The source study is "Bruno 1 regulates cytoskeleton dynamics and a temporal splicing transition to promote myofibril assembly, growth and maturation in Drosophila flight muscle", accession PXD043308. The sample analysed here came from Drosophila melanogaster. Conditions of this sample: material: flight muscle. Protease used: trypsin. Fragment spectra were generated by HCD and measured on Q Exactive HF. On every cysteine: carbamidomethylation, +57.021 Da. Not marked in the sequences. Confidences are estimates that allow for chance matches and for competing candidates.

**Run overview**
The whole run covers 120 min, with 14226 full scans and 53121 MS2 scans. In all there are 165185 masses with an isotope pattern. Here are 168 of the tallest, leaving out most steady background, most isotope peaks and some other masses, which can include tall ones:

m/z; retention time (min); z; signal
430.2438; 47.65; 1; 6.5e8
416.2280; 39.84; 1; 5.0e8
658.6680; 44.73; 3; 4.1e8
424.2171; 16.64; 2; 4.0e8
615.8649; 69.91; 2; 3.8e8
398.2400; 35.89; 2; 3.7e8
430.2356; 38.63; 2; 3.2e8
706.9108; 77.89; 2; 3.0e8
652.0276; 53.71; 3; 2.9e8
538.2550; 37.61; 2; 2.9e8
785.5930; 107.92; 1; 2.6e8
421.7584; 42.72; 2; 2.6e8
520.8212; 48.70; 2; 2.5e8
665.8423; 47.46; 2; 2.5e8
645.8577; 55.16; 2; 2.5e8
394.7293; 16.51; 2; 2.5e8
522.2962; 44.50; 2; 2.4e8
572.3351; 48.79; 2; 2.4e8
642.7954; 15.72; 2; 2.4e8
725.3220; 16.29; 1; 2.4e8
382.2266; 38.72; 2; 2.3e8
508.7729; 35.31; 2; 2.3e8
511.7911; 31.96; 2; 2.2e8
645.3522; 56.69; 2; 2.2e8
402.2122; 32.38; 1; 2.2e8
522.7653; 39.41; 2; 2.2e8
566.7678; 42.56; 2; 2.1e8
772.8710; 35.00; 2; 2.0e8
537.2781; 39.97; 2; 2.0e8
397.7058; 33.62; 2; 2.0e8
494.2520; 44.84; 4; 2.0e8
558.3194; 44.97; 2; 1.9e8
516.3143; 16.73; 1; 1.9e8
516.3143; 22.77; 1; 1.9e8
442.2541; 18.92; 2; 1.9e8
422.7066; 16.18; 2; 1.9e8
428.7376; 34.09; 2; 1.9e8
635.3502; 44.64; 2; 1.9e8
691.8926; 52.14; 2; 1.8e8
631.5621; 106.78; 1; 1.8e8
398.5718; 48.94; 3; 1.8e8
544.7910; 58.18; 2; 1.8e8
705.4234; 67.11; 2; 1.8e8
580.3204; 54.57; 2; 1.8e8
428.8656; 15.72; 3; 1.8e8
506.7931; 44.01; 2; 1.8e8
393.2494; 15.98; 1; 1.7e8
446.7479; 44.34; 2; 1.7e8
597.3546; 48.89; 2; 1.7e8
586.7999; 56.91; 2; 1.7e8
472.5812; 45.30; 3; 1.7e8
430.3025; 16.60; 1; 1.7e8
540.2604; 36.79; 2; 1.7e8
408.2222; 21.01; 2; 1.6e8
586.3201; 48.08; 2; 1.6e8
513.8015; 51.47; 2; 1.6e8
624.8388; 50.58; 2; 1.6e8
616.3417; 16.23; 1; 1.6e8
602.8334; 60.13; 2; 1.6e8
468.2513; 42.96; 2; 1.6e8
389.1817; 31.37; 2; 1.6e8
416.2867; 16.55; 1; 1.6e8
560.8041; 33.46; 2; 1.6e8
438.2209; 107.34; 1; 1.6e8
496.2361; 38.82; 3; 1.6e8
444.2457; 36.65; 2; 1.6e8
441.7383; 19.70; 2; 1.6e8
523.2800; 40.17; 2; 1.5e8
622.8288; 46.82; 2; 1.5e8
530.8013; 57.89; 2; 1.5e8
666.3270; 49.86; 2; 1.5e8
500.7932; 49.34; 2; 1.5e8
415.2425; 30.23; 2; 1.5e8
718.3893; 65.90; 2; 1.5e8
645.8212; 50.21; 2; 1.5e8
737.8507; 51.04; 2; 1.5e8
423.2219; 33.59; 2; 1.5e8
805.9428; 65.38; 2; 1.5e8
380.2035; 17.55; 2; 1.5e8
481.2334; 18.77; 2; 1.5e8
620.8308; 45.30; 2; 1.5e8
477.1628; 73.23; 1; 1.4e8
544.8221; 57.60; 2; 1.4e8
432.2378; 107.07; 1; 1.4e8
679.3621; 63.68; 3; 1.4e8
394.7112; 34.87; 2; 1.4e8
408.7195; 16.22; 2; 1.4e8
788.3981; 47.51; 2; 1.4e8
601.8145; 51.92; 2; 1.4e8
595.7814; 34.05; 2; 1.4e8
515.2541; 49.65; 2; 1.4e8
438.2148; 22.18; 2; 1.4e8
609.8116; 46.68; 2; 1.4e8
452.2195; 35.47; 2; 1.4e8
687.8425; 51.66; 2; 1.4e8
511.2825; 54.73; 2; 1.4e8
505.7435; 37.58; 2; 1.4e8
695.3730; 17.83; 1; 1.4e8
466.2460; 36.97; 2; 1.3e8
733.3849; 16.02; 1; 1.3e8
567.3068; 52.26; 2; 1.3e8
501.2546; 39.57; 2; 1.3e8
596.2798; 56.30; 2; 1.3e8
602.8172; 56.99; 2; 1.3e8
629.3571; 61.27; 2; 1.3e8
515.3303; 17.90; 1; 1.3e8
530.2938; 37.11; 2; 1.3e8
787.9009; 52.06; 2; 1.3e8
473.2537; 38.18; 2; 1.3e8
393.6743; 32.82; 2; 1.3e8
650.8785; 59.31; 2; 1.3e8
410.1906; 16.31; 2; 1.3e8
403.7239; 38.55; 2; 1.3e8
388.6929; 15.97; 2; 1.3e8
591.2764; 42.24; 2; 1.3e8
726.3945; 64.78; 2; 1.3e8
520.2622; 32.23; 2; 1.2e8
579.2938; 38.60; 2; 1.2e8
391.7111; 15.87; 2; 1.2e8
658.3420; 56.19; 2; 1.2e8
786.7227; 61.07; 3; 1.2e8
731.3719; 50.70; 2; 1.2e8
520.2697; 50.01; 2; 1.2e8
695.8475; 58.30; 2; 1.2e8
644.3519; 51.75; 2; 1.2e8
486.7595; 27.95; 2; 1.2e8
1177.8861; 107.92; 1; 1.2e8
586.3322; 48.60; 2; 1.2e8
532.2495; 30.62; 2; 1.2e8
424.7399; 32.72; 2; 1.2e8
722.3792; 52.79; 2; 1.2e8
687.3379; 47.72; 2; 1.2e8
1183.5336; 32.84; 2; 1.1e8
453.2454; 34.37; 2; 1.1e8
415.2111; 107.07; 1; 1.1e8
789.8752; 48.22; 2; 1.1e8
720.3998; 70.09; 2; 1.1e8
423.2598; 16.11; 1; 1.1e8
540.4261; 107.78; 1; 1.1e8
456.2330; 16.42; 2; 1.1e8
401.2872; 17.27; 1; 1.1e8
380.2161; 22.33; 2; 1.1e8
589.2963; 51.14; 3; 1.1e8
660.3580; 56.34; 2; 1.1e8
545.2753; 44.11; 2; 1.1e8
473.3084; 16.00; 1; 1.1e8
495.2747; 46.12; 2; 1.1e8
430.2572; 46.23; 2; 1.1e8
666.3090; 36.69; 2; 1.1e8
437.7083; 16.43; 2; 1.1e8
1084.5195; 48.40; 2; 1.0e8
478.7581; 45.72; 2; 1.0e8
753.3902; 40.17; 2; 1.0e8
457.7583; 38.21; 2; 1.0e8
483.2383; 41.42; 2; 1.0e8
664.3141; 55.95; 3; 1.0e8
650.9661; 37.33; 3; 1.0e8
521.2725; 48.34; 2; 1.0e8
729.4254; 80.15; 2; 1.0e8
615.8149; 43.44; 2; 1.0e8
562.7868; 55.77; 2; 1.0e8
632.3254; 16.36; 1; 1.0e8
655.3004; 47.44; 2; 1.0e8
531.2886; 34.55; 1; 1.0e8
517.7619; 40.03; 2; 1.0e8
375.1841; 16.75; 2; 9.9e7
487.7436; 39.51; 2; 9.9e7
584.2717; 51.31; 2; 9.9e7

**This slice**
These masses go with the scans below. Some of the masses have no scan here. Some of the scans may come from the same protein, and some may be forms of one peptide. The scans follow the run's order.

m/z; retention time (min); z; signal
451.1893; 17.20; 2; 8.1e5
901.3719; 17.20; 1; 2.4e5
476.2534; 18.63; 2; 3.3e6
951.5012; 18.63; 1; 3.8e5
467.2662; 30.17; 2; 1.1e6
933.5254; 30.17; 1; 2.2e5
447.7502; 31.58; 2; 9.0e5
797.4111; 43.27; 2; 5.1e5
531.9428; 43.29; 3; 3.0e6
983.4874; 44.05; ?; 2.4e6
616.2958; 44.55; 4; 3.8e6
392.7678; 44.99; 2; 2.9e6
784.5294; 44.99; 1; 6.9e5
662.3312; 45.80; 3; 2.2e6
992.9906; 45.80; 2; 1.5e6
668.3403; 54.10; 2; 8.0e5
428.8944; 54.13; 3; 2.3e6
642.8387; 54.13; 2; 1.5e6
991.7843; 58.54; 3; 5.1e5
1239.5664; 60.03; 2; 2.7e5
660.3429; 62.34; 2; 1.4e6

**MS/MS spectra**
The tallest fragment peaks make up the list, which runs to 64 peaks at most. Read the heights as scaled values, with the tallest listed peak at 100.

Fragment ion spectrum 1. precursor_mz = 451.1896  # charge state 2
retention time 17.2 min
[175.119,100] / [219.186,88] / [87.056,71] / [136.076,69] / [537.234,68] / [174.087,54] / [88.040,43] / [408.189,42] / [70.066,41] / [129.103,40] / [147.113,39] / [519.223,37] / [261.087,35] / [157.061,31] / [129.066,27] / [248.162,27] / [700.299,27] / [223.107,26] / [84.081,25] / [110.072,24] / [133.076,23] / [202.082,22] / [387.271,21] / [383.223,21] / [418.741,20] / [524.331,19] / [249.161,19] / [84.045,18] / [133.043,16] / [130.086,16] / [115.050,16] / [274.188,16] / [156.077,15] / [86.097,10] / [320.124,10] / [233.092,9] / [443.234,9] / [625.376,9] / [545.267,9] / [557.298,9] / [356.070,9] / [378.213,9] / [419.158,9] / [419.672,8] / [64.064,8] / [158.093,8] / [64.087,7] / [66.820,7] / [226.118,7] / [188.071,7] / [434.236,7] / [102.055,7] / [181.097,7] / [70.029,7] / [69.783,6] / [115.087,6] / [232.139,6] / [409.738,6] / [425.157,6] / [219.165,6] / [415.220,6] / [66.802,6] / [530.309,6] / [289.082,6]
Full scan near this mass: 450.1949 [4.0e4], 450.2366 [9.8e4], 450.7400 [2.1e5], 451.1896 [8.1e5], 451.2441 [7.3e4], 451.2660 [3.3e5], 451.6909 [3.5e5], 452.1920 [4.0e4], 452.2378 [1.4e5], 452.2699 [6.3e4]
Peak assignments: y1 147.113, y2 248.162, y3 408.189, y4 537.234, y5 700.299, b2 202.082, y1-H2O 129.103, y1-NH3 130.086, y4-H2O 519.223, a1 87.056, a2 174.087, Imm-E-H2O 84.045, Imm-K-NH3 84.081, Imm-E 102.055, Imm-C(cam) 133.043, Imm-Y 136.076
Top hit: NSYECTK
Certainty: 99%

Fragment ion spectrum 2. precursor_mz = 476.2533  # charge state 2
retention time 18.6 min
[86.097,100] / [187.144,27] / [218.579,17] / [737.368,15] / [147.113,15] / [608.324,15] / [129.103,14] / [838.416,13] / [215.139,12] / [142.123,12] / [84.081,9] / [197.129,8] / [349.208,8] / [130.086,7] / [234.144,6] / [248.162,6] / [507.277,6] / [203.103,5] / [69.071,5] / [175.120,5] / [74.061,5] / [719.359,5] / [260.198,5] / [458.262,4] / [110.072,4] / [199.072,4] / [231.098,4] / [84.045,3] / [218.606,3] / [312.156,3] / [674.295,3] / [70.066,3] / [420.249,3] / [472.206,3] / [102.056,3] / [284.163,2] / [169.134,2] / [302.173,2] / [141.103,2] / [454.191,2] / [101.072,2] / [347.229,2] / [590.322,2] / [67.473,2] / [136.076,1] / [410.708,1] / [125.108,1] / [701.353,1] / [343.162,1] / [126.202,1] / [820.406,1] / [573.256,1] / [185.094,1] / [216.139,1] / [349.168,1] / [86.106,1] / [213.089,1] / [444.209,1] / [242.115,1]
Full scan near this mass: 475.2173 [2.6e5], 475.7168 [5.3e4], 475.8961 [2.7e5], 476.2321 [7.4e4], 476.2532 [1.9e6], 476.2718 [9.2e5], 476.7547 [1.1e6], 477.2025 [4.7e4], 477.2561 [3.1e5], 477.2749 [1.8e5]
Peak assignments: y1 147.113, y2 248.162, y3 349.208, y4 420.249, y5 507.277, y6 608.324, y7 737.368, y8 838.416, b2 215.139, y1-H2O 129.103, y1-NH3 130.086, y7-H2O 719.359, y8-H2O 820.406, y8-H2O²⁺ 410.708, b2-H2O 197.129, a2 187.144, internal TT-H2O 185.094, internal TT 203.103, internal TE-H2O 213.089, internal TE 231.098, Imm-T 74.061, Imm-E-H2O 84.045, Imm-K-NH3 84.081, Imm-L/I 86.097, Imm-E 102.056
Top hit: ITETSATTK
Certainty: 99%

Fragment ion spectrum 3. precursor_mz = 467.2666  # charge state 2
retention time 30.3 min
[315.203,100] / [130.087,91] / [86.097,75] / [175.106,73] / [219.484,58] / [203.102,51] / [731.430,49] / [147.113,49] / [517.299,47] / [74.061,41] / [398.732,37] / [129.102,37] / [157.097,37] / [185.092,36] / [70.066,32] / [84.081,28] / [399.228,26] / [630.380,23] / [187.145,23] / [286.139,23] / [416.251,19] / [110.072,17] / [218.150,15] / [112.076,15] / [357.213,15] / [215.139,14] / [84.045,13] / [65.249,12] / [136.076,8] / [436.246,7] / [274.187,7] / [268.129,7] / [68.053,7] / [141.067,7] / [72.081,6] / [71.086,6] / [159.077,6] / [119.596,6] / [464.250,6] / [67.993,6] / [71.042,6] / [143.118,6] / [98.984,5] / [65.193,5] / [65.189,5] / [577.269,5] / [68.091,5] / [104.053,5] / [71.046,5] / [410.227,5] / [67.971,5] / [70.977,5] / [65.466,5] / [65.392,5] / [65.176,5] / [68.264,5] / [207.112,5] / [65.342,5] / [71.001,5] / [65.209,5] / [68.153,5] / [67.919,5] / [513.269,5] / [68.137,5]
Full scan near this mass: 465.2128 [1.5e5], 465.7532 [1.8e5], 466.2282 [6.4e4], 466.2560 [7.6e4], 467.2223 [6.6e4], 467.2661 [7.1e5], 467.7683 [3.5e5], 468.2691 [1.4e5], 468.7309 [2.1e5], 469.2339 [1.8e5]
Peak assignments: y1 147.113, y2 218.150, y3 315.203, y4 416.251, y5 517.299, y6 630.380, y7 731.430, b2 203.102, y1-H2O 129.102, y1-NH3 130.087, y7-H2O²⁺ 357.213, b2-H2O 185.092, b3-H2O 286.139, b4-H2O 399.228, a1 74.061, a2 175.106, internal TL-CO 187.145, internal TL 215.139, Imm-P 70.066, Imm-K-NH3 84.081, Imm-L/I 86.097
Top hit: TTTLTTPAK
Certainty: 99%

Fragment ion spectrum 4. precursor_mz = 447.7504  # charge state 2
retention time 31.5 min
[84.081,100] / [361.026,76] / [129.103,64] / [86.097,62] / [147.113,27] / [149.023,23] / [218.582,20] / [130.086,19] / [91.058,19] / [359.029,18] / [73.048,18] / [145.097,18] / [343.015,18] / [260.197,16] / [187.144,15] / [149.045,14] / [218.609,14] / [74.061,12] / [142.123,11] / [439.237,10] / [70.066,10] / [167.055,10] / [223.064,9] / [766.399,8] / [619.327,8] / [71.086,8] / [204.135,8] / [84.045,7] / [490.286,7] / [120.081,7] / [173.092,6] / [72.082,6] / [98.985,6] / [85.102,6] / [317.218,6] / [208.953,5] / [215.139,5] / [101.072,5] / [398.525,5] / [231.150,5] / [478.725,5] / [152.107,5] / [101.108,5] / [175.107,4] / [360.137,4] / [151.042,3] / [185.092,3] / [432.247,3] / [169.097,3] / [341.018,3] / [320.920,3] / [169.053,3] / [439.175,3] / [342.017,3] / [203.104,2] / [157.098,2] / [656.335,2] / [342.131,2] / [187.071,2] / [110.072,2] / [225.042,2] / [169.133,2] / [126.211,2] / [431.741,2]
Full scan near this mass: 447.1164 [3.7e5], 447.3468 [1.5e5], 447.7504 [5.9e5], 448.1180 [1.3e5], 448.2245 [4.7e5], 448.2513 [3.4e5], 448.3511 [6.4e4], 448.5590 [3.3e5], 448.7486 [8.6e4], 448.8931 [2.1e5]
Peak assignments: y1 147.113, y2 260.197, y4 490.286, y5 619.327, y6 766.399, y1-H2O 129.103, y1-NH3 130.086, a1 101.108, precursor-NH3²⁺ 439.237, Imm-T 74.061, Imm-E-H2O 84.045, Imm-K-NH3 84.081, Imm-L/I 86.097, Imm-F 120.081
Top hit: KFETELK
Certainty: 99%

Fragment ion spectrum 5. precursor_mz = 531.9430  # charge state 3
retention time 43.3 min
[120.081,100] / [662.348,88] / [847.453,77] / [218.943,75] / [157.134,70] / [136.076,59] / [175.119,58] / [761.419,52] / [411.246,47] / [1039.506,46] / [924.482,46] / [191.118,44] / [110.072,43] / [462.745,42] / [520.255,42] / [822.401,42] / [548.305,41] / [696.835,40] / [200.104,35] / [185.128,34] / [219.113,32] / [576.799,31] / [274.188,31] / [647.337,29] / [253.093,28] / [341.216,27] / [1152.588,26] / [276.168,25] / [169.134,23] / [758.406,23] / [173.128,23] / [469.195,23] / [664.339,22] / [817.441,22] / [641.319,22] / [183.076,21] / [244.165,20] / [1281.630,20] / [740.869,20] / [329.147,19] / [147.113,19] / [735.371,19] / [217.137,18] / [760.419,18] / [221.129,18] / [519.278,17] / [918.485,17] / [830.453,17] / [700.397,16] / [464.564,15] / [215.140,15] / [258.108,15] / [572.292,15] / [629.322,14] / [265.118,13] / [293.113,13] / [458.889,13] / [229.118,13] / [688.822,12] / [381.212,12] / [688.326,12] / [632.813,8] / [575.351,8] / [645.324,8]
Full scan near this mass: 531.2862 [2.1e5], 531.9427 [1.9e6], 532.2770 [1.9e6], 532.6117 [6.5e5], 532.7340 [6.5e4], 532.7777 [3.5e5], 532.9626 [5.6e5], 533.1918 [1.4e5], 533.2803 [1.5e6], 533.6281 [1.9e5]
Peak assignments: y1 175.119, y2 274.188, y3 411.246, y4 548.305, y5 662.348, y6 761.419, y6²⁺ 381.212, y7 924.482, y7²⁺ 462.745, y8 1039.506, y8²⁺ 520.255, y9 1152.588, y9²⁺ 576.799, y10 1281.630, y10²⁺ 641.319, y12²⁺ 740.869, b2 185.128, y5-NH3 645.324, y10-NH3²⁺ 632.813, y11-NH3²⁺ 696.835, a2 157.134, internal AQ 200.104, internal LD 229.118, internal QE 258.108, internal AQE 329.147, Imm-H 110.072, Imm-Y 136.076
Top hit: IAQELDYVNHHVR
Certainty: 99%

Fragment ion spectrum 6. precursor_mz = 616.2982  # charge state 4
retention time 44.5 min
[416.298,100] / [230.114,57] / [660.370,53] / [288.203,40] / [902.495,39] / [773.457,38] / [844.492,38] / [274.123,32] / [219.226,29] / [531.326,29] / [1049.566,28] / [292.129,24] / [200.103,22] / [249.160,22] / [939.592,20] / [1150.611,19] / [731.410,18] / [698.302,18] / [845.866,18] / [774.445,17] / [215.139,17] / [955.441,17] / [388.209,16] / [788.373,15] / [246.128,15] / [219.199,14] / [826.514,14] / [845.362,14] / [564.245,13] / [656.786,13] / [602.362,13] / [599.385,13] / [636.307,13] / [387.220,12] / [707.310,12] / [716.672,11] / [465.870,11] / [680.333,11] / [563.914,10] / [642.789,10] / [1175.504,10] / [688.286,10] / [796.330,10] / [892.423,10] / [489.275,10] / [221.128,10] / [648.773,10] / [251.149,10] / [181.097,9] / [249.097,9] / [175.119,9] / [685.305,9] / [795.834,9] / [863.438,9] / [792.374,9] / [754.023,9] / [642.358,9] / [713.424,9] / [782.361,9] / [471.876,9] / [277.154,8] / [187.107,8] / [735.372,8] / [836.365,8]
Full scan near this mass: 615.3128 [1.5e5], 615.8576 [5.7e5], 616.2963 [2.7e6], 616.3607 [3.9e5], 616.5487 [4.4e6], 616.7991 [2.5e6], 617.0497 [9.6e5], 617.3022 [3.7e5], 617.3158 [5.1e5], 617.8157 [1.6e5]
Peak assignments: y3 416.298, y4 531.326, y5 660.370, y6 773.457, y7 902.495, y8 1049.566, y9 1150.611, y17³⁺ 716.672, y19³⁺ 788.373, b2 187.107, b6 680.333, b10 1175.504, b11²⁺ 656.786, b12²⁺ 707.310, b12³⁺ 471.876, b14²⁺ 845.362, b14³⁺ 563.914, y5-H2O 642.358, b12-H2O²⁺ 698.302, b14-H2O²⁺ 836.365, b14³⁺ M+1 564.245, b14²⁺ M+1 845.866
Top hit: VSQHLDHDNEHTFEIEDLRK
Certainty: 99%

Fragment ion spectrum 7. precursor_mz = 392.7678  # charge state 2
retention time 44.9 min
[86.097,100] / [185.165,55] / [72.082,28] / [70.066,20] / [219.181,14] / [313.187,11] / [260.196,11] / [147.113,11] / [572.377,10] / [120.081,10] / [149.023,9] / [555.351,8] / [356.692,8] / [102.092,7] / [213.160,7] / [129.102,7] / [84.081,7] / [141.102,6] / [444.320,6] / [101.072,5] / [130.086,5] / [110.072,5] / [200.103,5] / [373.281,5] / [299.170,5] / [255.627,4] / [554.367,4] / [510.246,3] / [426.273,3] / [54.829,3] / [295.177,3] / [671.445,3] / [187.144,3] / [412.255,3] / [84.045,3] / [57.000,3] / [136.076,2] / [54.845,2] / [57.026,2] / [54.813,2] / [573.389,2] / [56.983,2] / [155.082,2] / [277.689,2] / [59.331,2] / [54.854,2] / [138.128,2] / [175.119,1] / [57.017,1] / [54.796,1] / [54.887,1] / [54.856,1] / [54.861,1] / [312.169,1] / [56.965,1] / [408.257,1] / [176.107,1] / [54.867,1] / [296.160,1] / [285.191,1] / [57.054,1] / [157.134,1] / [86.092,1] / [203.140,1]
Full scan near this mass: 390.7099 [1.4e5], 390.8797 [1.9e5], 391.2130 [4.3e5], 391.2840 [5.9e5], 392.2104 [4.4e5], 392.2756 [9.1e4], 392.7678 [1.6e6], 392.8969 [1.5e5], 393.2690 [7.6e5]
Peak assignments: y1 147.113, y2 260.196, y3 373.281, y4 444.320, y5 572.377, y6 671.445, b2 213.160, b4 412.255, y1-H2O 129.102, y1-NH3 130.086, y5-NH3 555.351, a2 185.165, internal QA 200.103, internal VQA 299.170, internal QAL 313.187, internal QALL 426.273, Imm-V 72.082, Imm-Q-NH3 84.045, Imm-K-NH3 84.081, Imm-L/I 86.097, Imm-Q 101.072
Top hit: LVQALLK
Certainty: 98%

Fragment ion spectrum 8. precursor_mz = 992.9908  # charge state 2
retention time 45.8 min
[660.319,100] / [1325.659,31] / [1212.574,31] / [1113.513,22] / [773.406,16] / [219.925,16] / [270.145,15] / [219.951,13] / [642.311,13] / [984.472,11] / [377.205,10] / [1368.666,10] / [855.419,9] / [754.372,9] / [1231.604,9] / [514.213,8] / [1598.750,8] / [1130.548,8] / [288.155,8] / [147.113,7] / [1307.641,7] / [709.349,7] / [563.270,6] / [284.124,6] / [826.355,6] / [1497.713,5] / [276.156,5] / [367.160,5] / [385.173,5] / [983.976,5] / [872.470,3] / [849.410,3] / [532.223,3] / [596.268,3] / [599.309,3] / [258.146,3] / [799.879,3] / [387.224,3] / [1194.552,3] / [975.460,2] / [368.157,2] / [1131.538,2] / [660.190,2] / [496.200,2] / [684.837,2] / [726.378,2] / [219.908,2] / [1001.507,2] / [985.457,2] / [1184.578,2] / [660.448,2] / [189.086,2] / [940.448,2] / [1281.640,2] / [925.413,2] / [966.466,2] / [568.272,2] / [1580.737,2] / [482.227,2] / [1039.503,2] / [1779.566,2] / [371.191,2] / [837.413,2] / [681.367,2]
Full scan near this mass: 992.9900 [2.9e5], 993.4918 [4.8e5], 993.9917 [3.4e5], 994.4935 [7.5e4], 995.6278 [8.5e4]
Peak assignments: y1 147.113, y2 276.156, y3 377.205, y5 563.270, y6 660.319, y7 773.406, y8 872.470, y9 1001.507, y10 1130.548, y11 1231.604, y12 1368.666, y12²⁺ 684.837, y13 1497.713, y14 1598.750, y14²⁺ 799.879, y15²⁺ 849.410, b2 189.086, b3 288.155, b4 387.224, b7 754.372, b8 855.419, b9 984.472, b10 1113.513, b11 1212.574, b12 1325.659, y2-H2O 258.146, y6-H2O 642.311, y14-H2O 1580.737, b3-H2O 270.145, b6-H2O 599.309, b8-H2O 837.413, b11-H2O 1194.552, b12-H2O 1307.641, a7 726.378, a11 1184.578, precursor-H2O²⁺ 983.976, internal PGE 284.124, internal TEH 368.157, internal PGET 385.173, internal PGETE 514.213
Top hit: TSVVTEHTEEVIPGETEK
Certainty: 99%

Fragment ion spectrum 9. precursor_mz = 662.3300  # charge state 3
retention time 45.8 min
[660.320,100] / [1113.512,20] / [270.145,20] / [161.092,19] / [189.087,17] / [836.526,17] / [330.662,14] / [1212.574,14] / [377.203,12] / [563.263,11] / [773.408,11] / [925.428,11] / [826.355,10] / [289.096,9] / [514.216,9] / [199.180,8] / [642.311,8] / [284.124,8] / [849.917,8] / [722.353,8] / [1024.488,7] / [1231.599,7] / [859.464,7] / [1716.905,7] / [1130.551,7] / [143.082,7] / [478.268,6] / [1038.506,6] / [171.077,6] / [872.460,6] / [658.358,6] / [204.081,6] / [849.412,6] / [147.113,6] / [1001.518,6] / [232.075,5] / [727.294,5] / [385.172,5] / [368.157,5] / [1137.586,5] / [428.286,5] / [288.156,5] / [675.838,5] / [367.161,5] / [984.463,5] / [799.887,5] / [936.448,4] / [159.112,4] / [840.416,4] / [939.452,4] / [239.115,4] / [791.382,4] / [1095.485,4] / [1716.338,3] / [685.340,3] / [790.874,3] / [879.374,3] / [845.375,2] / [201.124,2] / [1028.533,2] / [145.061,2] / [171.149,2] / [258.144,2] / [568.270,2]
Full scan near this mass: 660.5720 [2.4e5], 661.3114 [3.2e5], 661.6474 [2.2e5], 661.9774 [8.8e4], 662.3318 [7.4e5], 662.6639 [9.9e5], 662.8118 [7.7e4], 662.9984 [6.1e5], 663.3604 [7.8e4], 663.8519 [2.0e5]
Same neutral mass as scan 8, in a different charge state and at about the same time. The peaks in common include scan 8's y6, y7, y8, y9, y10, y11, y14²⁺ and y15²⁺.
Peak assignments: y1 147.113, y3 377.203, y5 563.263, y6 660.320, y6²⁺ 330.662, y7 773.408, y8 872.460, y9 1001.518, y10 1130.551, y11 1231.599, y14²⁺ 799.887, y15²⁺ 849.412, b2 189.087, b3 288.156, b9 984.463, b10 1113.512, b11 1212.574, y2-H2O 258.144, y6-H2O 642.311, y12-H2O²⁺ 675.838, y14-H2O²⁺ 790.874, y14-NH3²⁺ 791.382, y15-H2O²⁺ 840.416, b2-H2O 171.077, b3-H2O 270.145, b10-H2O 1095.485, a2 161.092, internal VT 201.124, internal HT 239.115, internal PGE 284.124, internal TEH 368.157, internal PGET 385.172, internal PGETE 514.216, y15²⁺ M+1 849.917
Top hit: TSVVTEHTEEVIPGETEK
Certainty: 99%
Likely also present: CAGVDVPM(+15.99)PYAK [z=2] - b2 232.075, b3 289.096, y4 478.268, y6 722.353, y8 936.448

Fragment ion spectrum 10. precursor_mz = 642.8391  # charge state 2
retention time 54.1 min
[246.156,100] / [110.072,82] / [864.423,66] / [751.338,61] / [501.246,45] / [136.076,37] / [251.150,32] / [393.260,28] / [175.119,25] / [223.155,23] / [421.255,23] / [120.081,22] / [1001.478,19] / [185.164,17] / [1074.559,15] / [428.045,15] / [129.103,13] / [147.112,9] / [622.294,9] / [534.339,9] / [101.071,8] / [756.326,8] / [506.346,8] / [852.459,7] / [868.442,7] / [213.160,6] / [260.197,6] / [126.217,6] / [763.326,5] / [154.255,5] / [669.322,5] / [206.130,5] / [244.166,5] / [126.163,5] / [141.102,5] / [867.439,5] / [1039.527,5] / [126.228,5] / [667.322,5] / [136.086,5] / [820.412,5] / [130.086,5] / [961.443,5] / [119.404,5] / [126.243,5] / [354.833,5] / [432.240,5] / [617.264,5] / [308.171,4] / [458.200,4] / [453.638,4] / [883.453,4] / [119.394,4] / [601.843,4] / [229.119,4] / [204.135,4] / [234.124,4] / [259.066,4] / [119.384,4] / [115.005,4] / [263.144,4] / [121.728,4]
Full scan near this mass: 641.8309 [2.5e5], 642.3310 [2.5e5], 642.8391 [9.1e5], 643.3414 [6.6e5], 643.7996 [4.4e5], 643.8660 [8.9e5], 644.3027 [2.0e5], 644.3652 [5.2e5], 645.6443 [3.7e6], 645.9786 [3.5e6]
Peak assignments: y1 175.119, y2 246.156, y5 622.294, y6 751.338, y7 864.423, y8 1001.478, y8²⁺ 501.246, b4 421.255, b5 534.339, b9 1039.527, y4-NH3 458.200, a4 393.260, a5 506.346, internal LH-CO 223.155, internal LH 251.150, internal GLH 308.171, Imm-H 110.072, Imm-F 120.081
Top hit: LGLHLEFNDAR
Certainty: 99%

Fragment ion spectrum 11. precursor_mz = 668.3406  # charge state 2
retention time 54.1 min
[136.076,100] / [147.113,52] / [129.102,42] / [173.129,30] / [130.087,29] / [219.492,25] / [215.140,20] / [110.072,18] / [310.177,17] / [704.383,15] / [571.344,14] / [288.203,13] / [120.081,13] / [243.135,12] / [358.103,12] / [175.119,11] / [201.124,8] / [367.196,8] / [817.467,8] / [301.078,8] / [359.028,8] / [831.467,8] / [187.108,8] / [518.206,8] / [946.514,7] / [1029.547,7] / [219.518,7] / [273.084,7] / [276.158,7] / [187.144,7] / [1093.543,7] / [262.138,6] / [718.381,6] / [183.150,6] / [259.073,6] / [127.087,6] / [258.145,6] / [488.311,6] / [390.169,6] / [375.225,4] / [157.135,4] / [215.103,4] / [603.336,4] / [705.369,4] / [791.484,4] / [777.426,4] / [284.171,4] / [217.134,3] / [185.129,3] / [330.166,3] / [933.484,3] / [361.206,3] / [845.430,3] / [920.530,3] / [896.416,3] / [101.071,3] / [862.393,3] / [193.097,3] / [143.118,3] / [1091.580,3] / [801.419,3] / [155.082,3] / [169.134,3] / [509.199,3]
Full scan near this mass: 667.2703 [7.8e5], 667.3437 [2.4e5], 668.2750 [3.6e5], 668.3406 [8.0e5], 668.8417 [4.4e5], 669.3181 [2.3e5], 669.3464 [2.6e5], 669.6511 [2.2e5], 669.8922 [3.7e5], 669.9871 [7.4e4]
Peak assignments: y1 147.113, y2 276.158, y3 375.225, y4 488.311, y5 603.336, y6 704.383, y7 817.467, y8 946.514, y9 1093.543, b2 243.135, b3 390.169, y1-H2O 129.102, y1-NH3 130.087, y2-H2O 258.145, y9-CH4SO 1029.547, a2 215.140, internal ITD 330.166
Top hit: IEM(+15.99)EITDLVEK
Certainty: 99%

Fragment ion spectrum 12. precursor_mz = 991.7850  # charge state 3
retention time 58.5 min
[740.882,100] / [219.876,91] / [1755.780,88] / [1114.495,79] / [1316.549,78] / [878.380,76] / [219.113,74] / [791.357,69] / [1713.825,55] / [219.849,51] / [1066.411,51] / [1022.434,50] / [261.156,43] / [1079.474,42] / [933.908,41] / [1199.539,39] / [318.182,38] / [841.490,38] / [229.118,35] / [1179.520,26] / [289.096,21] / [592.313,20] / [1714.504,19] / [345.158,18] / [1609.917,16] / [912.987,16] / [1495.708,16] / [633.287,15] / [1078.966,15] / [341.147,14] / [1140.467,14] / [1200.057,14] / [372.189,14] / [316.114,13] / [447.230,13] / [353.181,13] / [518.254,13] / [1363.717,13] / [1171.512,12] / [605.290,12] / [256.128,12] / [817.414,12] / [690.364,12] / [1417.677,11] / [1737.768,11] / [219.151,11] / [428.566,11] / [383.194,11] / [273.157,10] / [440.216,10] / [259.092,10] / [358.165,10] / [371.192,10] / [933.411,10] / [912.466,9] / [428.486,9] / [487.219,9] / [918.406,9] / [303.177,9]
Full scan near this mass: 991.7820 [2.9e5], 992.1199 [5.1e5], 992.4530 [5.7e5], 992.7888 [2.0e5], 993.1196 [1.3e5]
Peak assignments: y2 261.156, y4 518.254, y7 791.357, y9 1066.411, y11 1316.549, y15 1755.780, y15²⁺ 878.380, y17²⁺ 1022.434, y18²⁺ 1078.966, y19²⁺ 1114.495, y21²⁺ 1199.539, b2 219.113, b3 318.182, b4 447.230, b6 633.287, b8 817.414, y3-H2O 372.189, y15-H2O 1737.768, y16-H2O²⁺ 933.411, y16-NH3²⁺ 933.908, b9-H2O 912.466, a6 605.290, internal VE 229.118, internal EE 259.092, internal CQ 289.096, internal EEG 316.114, internal QPD 341.147, internal ALC 345.158, internal EGIA 371.192, internal PDQV 440.216
Top hit: AFVEEGIALCQPDQVHICDGSEQENK
Certainty: 99%

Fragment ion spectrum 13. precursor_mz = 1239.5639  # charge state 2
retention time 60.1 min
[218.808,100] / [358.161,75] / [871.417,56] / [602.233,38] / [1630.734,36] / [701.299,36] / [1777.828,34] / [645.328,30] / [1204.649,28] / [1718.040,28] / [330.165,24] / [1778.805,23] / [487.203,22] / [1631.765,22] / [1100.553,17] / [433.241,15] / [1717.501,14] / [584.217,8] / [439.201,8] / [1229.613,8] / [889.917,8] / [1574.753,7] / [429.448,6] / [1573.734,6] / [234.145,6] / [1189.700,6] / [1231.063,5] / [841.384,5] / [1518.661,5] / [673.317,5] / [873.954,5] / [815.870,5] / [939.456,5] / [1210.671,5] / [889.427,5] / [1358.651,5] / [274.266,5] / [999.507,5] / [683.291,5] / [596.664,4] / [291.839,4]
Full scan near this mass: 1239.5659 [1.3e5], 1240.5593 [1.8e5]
Peak assignments: y2 234.145, y4 433.241, y6 645.328, y8 871.417, y9 999.507, y10 1100.553, y11 1229.613, y12 1358.651, y15 1573.734, y16 1630.734, y16²⁺ 815.870, y17 1777.828, y17²⁺ 889.427, b3 358.161, b4 487.203, b5 602.233, b6 701.299, b5-H2O 584.217, b6-H2O 683.291, a3 330.165, precursor-NH3²⁺ 1231.063
Top hit: (+42.01)-SDIEDVFGGSAEETKPEPDAQSK
Certainty: 99%

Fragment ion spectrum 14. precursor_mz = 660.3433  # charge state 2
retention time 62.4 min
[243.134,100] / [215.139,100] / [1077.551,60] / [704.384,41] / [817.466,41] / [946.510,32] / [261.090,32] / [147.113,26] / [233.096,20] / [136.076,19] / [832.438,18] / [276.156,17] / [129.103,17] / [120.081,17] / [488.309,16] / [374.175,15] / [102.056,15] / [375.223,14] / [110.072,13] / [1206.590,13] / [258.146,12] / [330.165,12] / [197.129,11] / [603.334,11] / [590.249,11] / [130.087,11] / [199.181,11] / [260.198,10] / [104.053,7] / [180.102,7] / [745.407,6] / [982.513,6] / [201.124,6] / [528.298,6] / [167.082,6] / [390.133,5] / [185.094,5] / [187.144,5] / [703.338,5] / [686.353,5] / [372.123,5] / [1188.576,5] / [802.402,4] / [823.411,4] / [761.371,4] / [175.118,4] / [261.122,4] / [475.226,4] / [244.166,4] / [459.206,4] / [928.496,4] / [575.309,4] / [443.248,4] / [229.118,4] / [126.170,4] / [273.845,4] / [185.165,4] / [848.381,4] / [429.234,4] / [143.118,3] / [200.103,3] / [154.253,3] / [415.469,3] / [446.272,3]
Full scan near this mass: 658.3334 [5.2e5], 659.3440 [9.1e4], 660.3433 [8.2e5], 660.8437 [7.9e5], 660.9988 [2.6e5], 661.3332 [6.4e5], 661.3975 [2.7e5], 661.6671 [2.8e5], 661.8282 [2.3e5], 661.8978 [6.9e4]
Relative to scan 11, this peptide measures about 15.99 Da lighter. Shared peaks include that scan's y1, y2, y3, y4, y5, y6, y7 and y8. Shifted by that mass: that scan's b3 to 374.175, y9 to 1077.551.
Peak assignments: y1 147.113, y2 276.156, y3 375.223, y4 488.309, y5 603.334, y6 704.384, y7 817.466, y8 946.510, y9 1077.551, y10 1206.590, b2 243.134, b3 374.175, y1-H2O 129.103, y1-NH3 130.087, y2-H2O 258.146, y8-H2O 928.496, y10-H2O 1188.576, a2 215.139, internal DL-CO 201.124, internal DL 229.118, internal EM-CO 233.096, internal EM 261.090, internal ITD 330.165, internal EME-H2O 372.123, internal EME 390.133, internal TDLV 429.234, internal ITDL 443.248, internal EITD 459.206, Imm-E 102.056, Imm-M 104.053
Top hit: IEMEITDLVEK
Certainty: 99%

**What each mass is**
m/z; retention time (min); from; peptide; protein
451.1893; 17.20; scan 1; NSYECTK; tmod
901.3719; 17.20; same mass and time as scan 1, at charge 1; NSYECTK; tmod
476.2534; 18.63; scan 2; ITETSATTK; tmod
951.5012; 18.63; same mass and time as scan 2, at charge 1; ITETSATTK; tmod
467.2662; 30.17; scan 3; TTTLTTPAK; tmod
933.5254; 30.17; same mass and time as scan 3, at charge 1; TTTLTTPAK; tmod
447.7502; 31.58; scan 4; KFETELK; NUCB1
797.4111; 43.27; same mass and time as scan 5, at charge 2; IAQELDYVNHHVR; NUCB1
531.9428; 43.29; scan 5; IAQELDYVNHHVR; NUCB1
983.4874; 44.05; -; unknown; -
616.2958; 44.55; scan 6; VSQHLDHDNEHTFEIEDLRK; NUCB1
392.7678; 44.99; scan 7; LVQALLK; tmod
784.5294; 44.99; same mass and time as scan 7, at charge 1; LVQALLK; tmod
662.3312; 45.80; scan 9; TSVVTEHTEEVIPGETEK; tmod
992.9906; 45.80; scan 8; TSVVTEHTEEVIPGETEK; tmod
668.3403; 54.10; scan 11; IEM(+15.99)EITDLVEK; tmod
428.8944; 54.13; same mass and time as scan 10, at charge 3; LGLHLEFNDAR; tmod
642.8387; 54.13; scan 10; LGLHLEFNDAR; tmod
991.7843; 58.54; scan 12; AFVEEGIALCQPDQVHICDGSEQENK; Pepck1
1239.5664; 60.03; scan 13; (+42.01)-SDIEDVFGGSAEETKPEPDAQSK; tmod
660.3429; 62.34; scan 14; IEMEITDLVEK; tmod

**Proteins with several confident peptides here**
- Scans 1, 2, 3, 7, 8, 9, 10, 11, 13 and 14: 8 peptides of Tropomodulin, isoform N (tmod, A0A0B4K6N4). These scans cover residues 2-42, 72-89, 135-141, 362-368, 389-399 and 406-416 of its 567 residues.
- Scans 4, 5 and 6: 3 peptides of Calcium binding EF-hand protein (NUCB1, O16124). These scans cover residues 85-97, 132-151 and 196-202 of its 569 residues.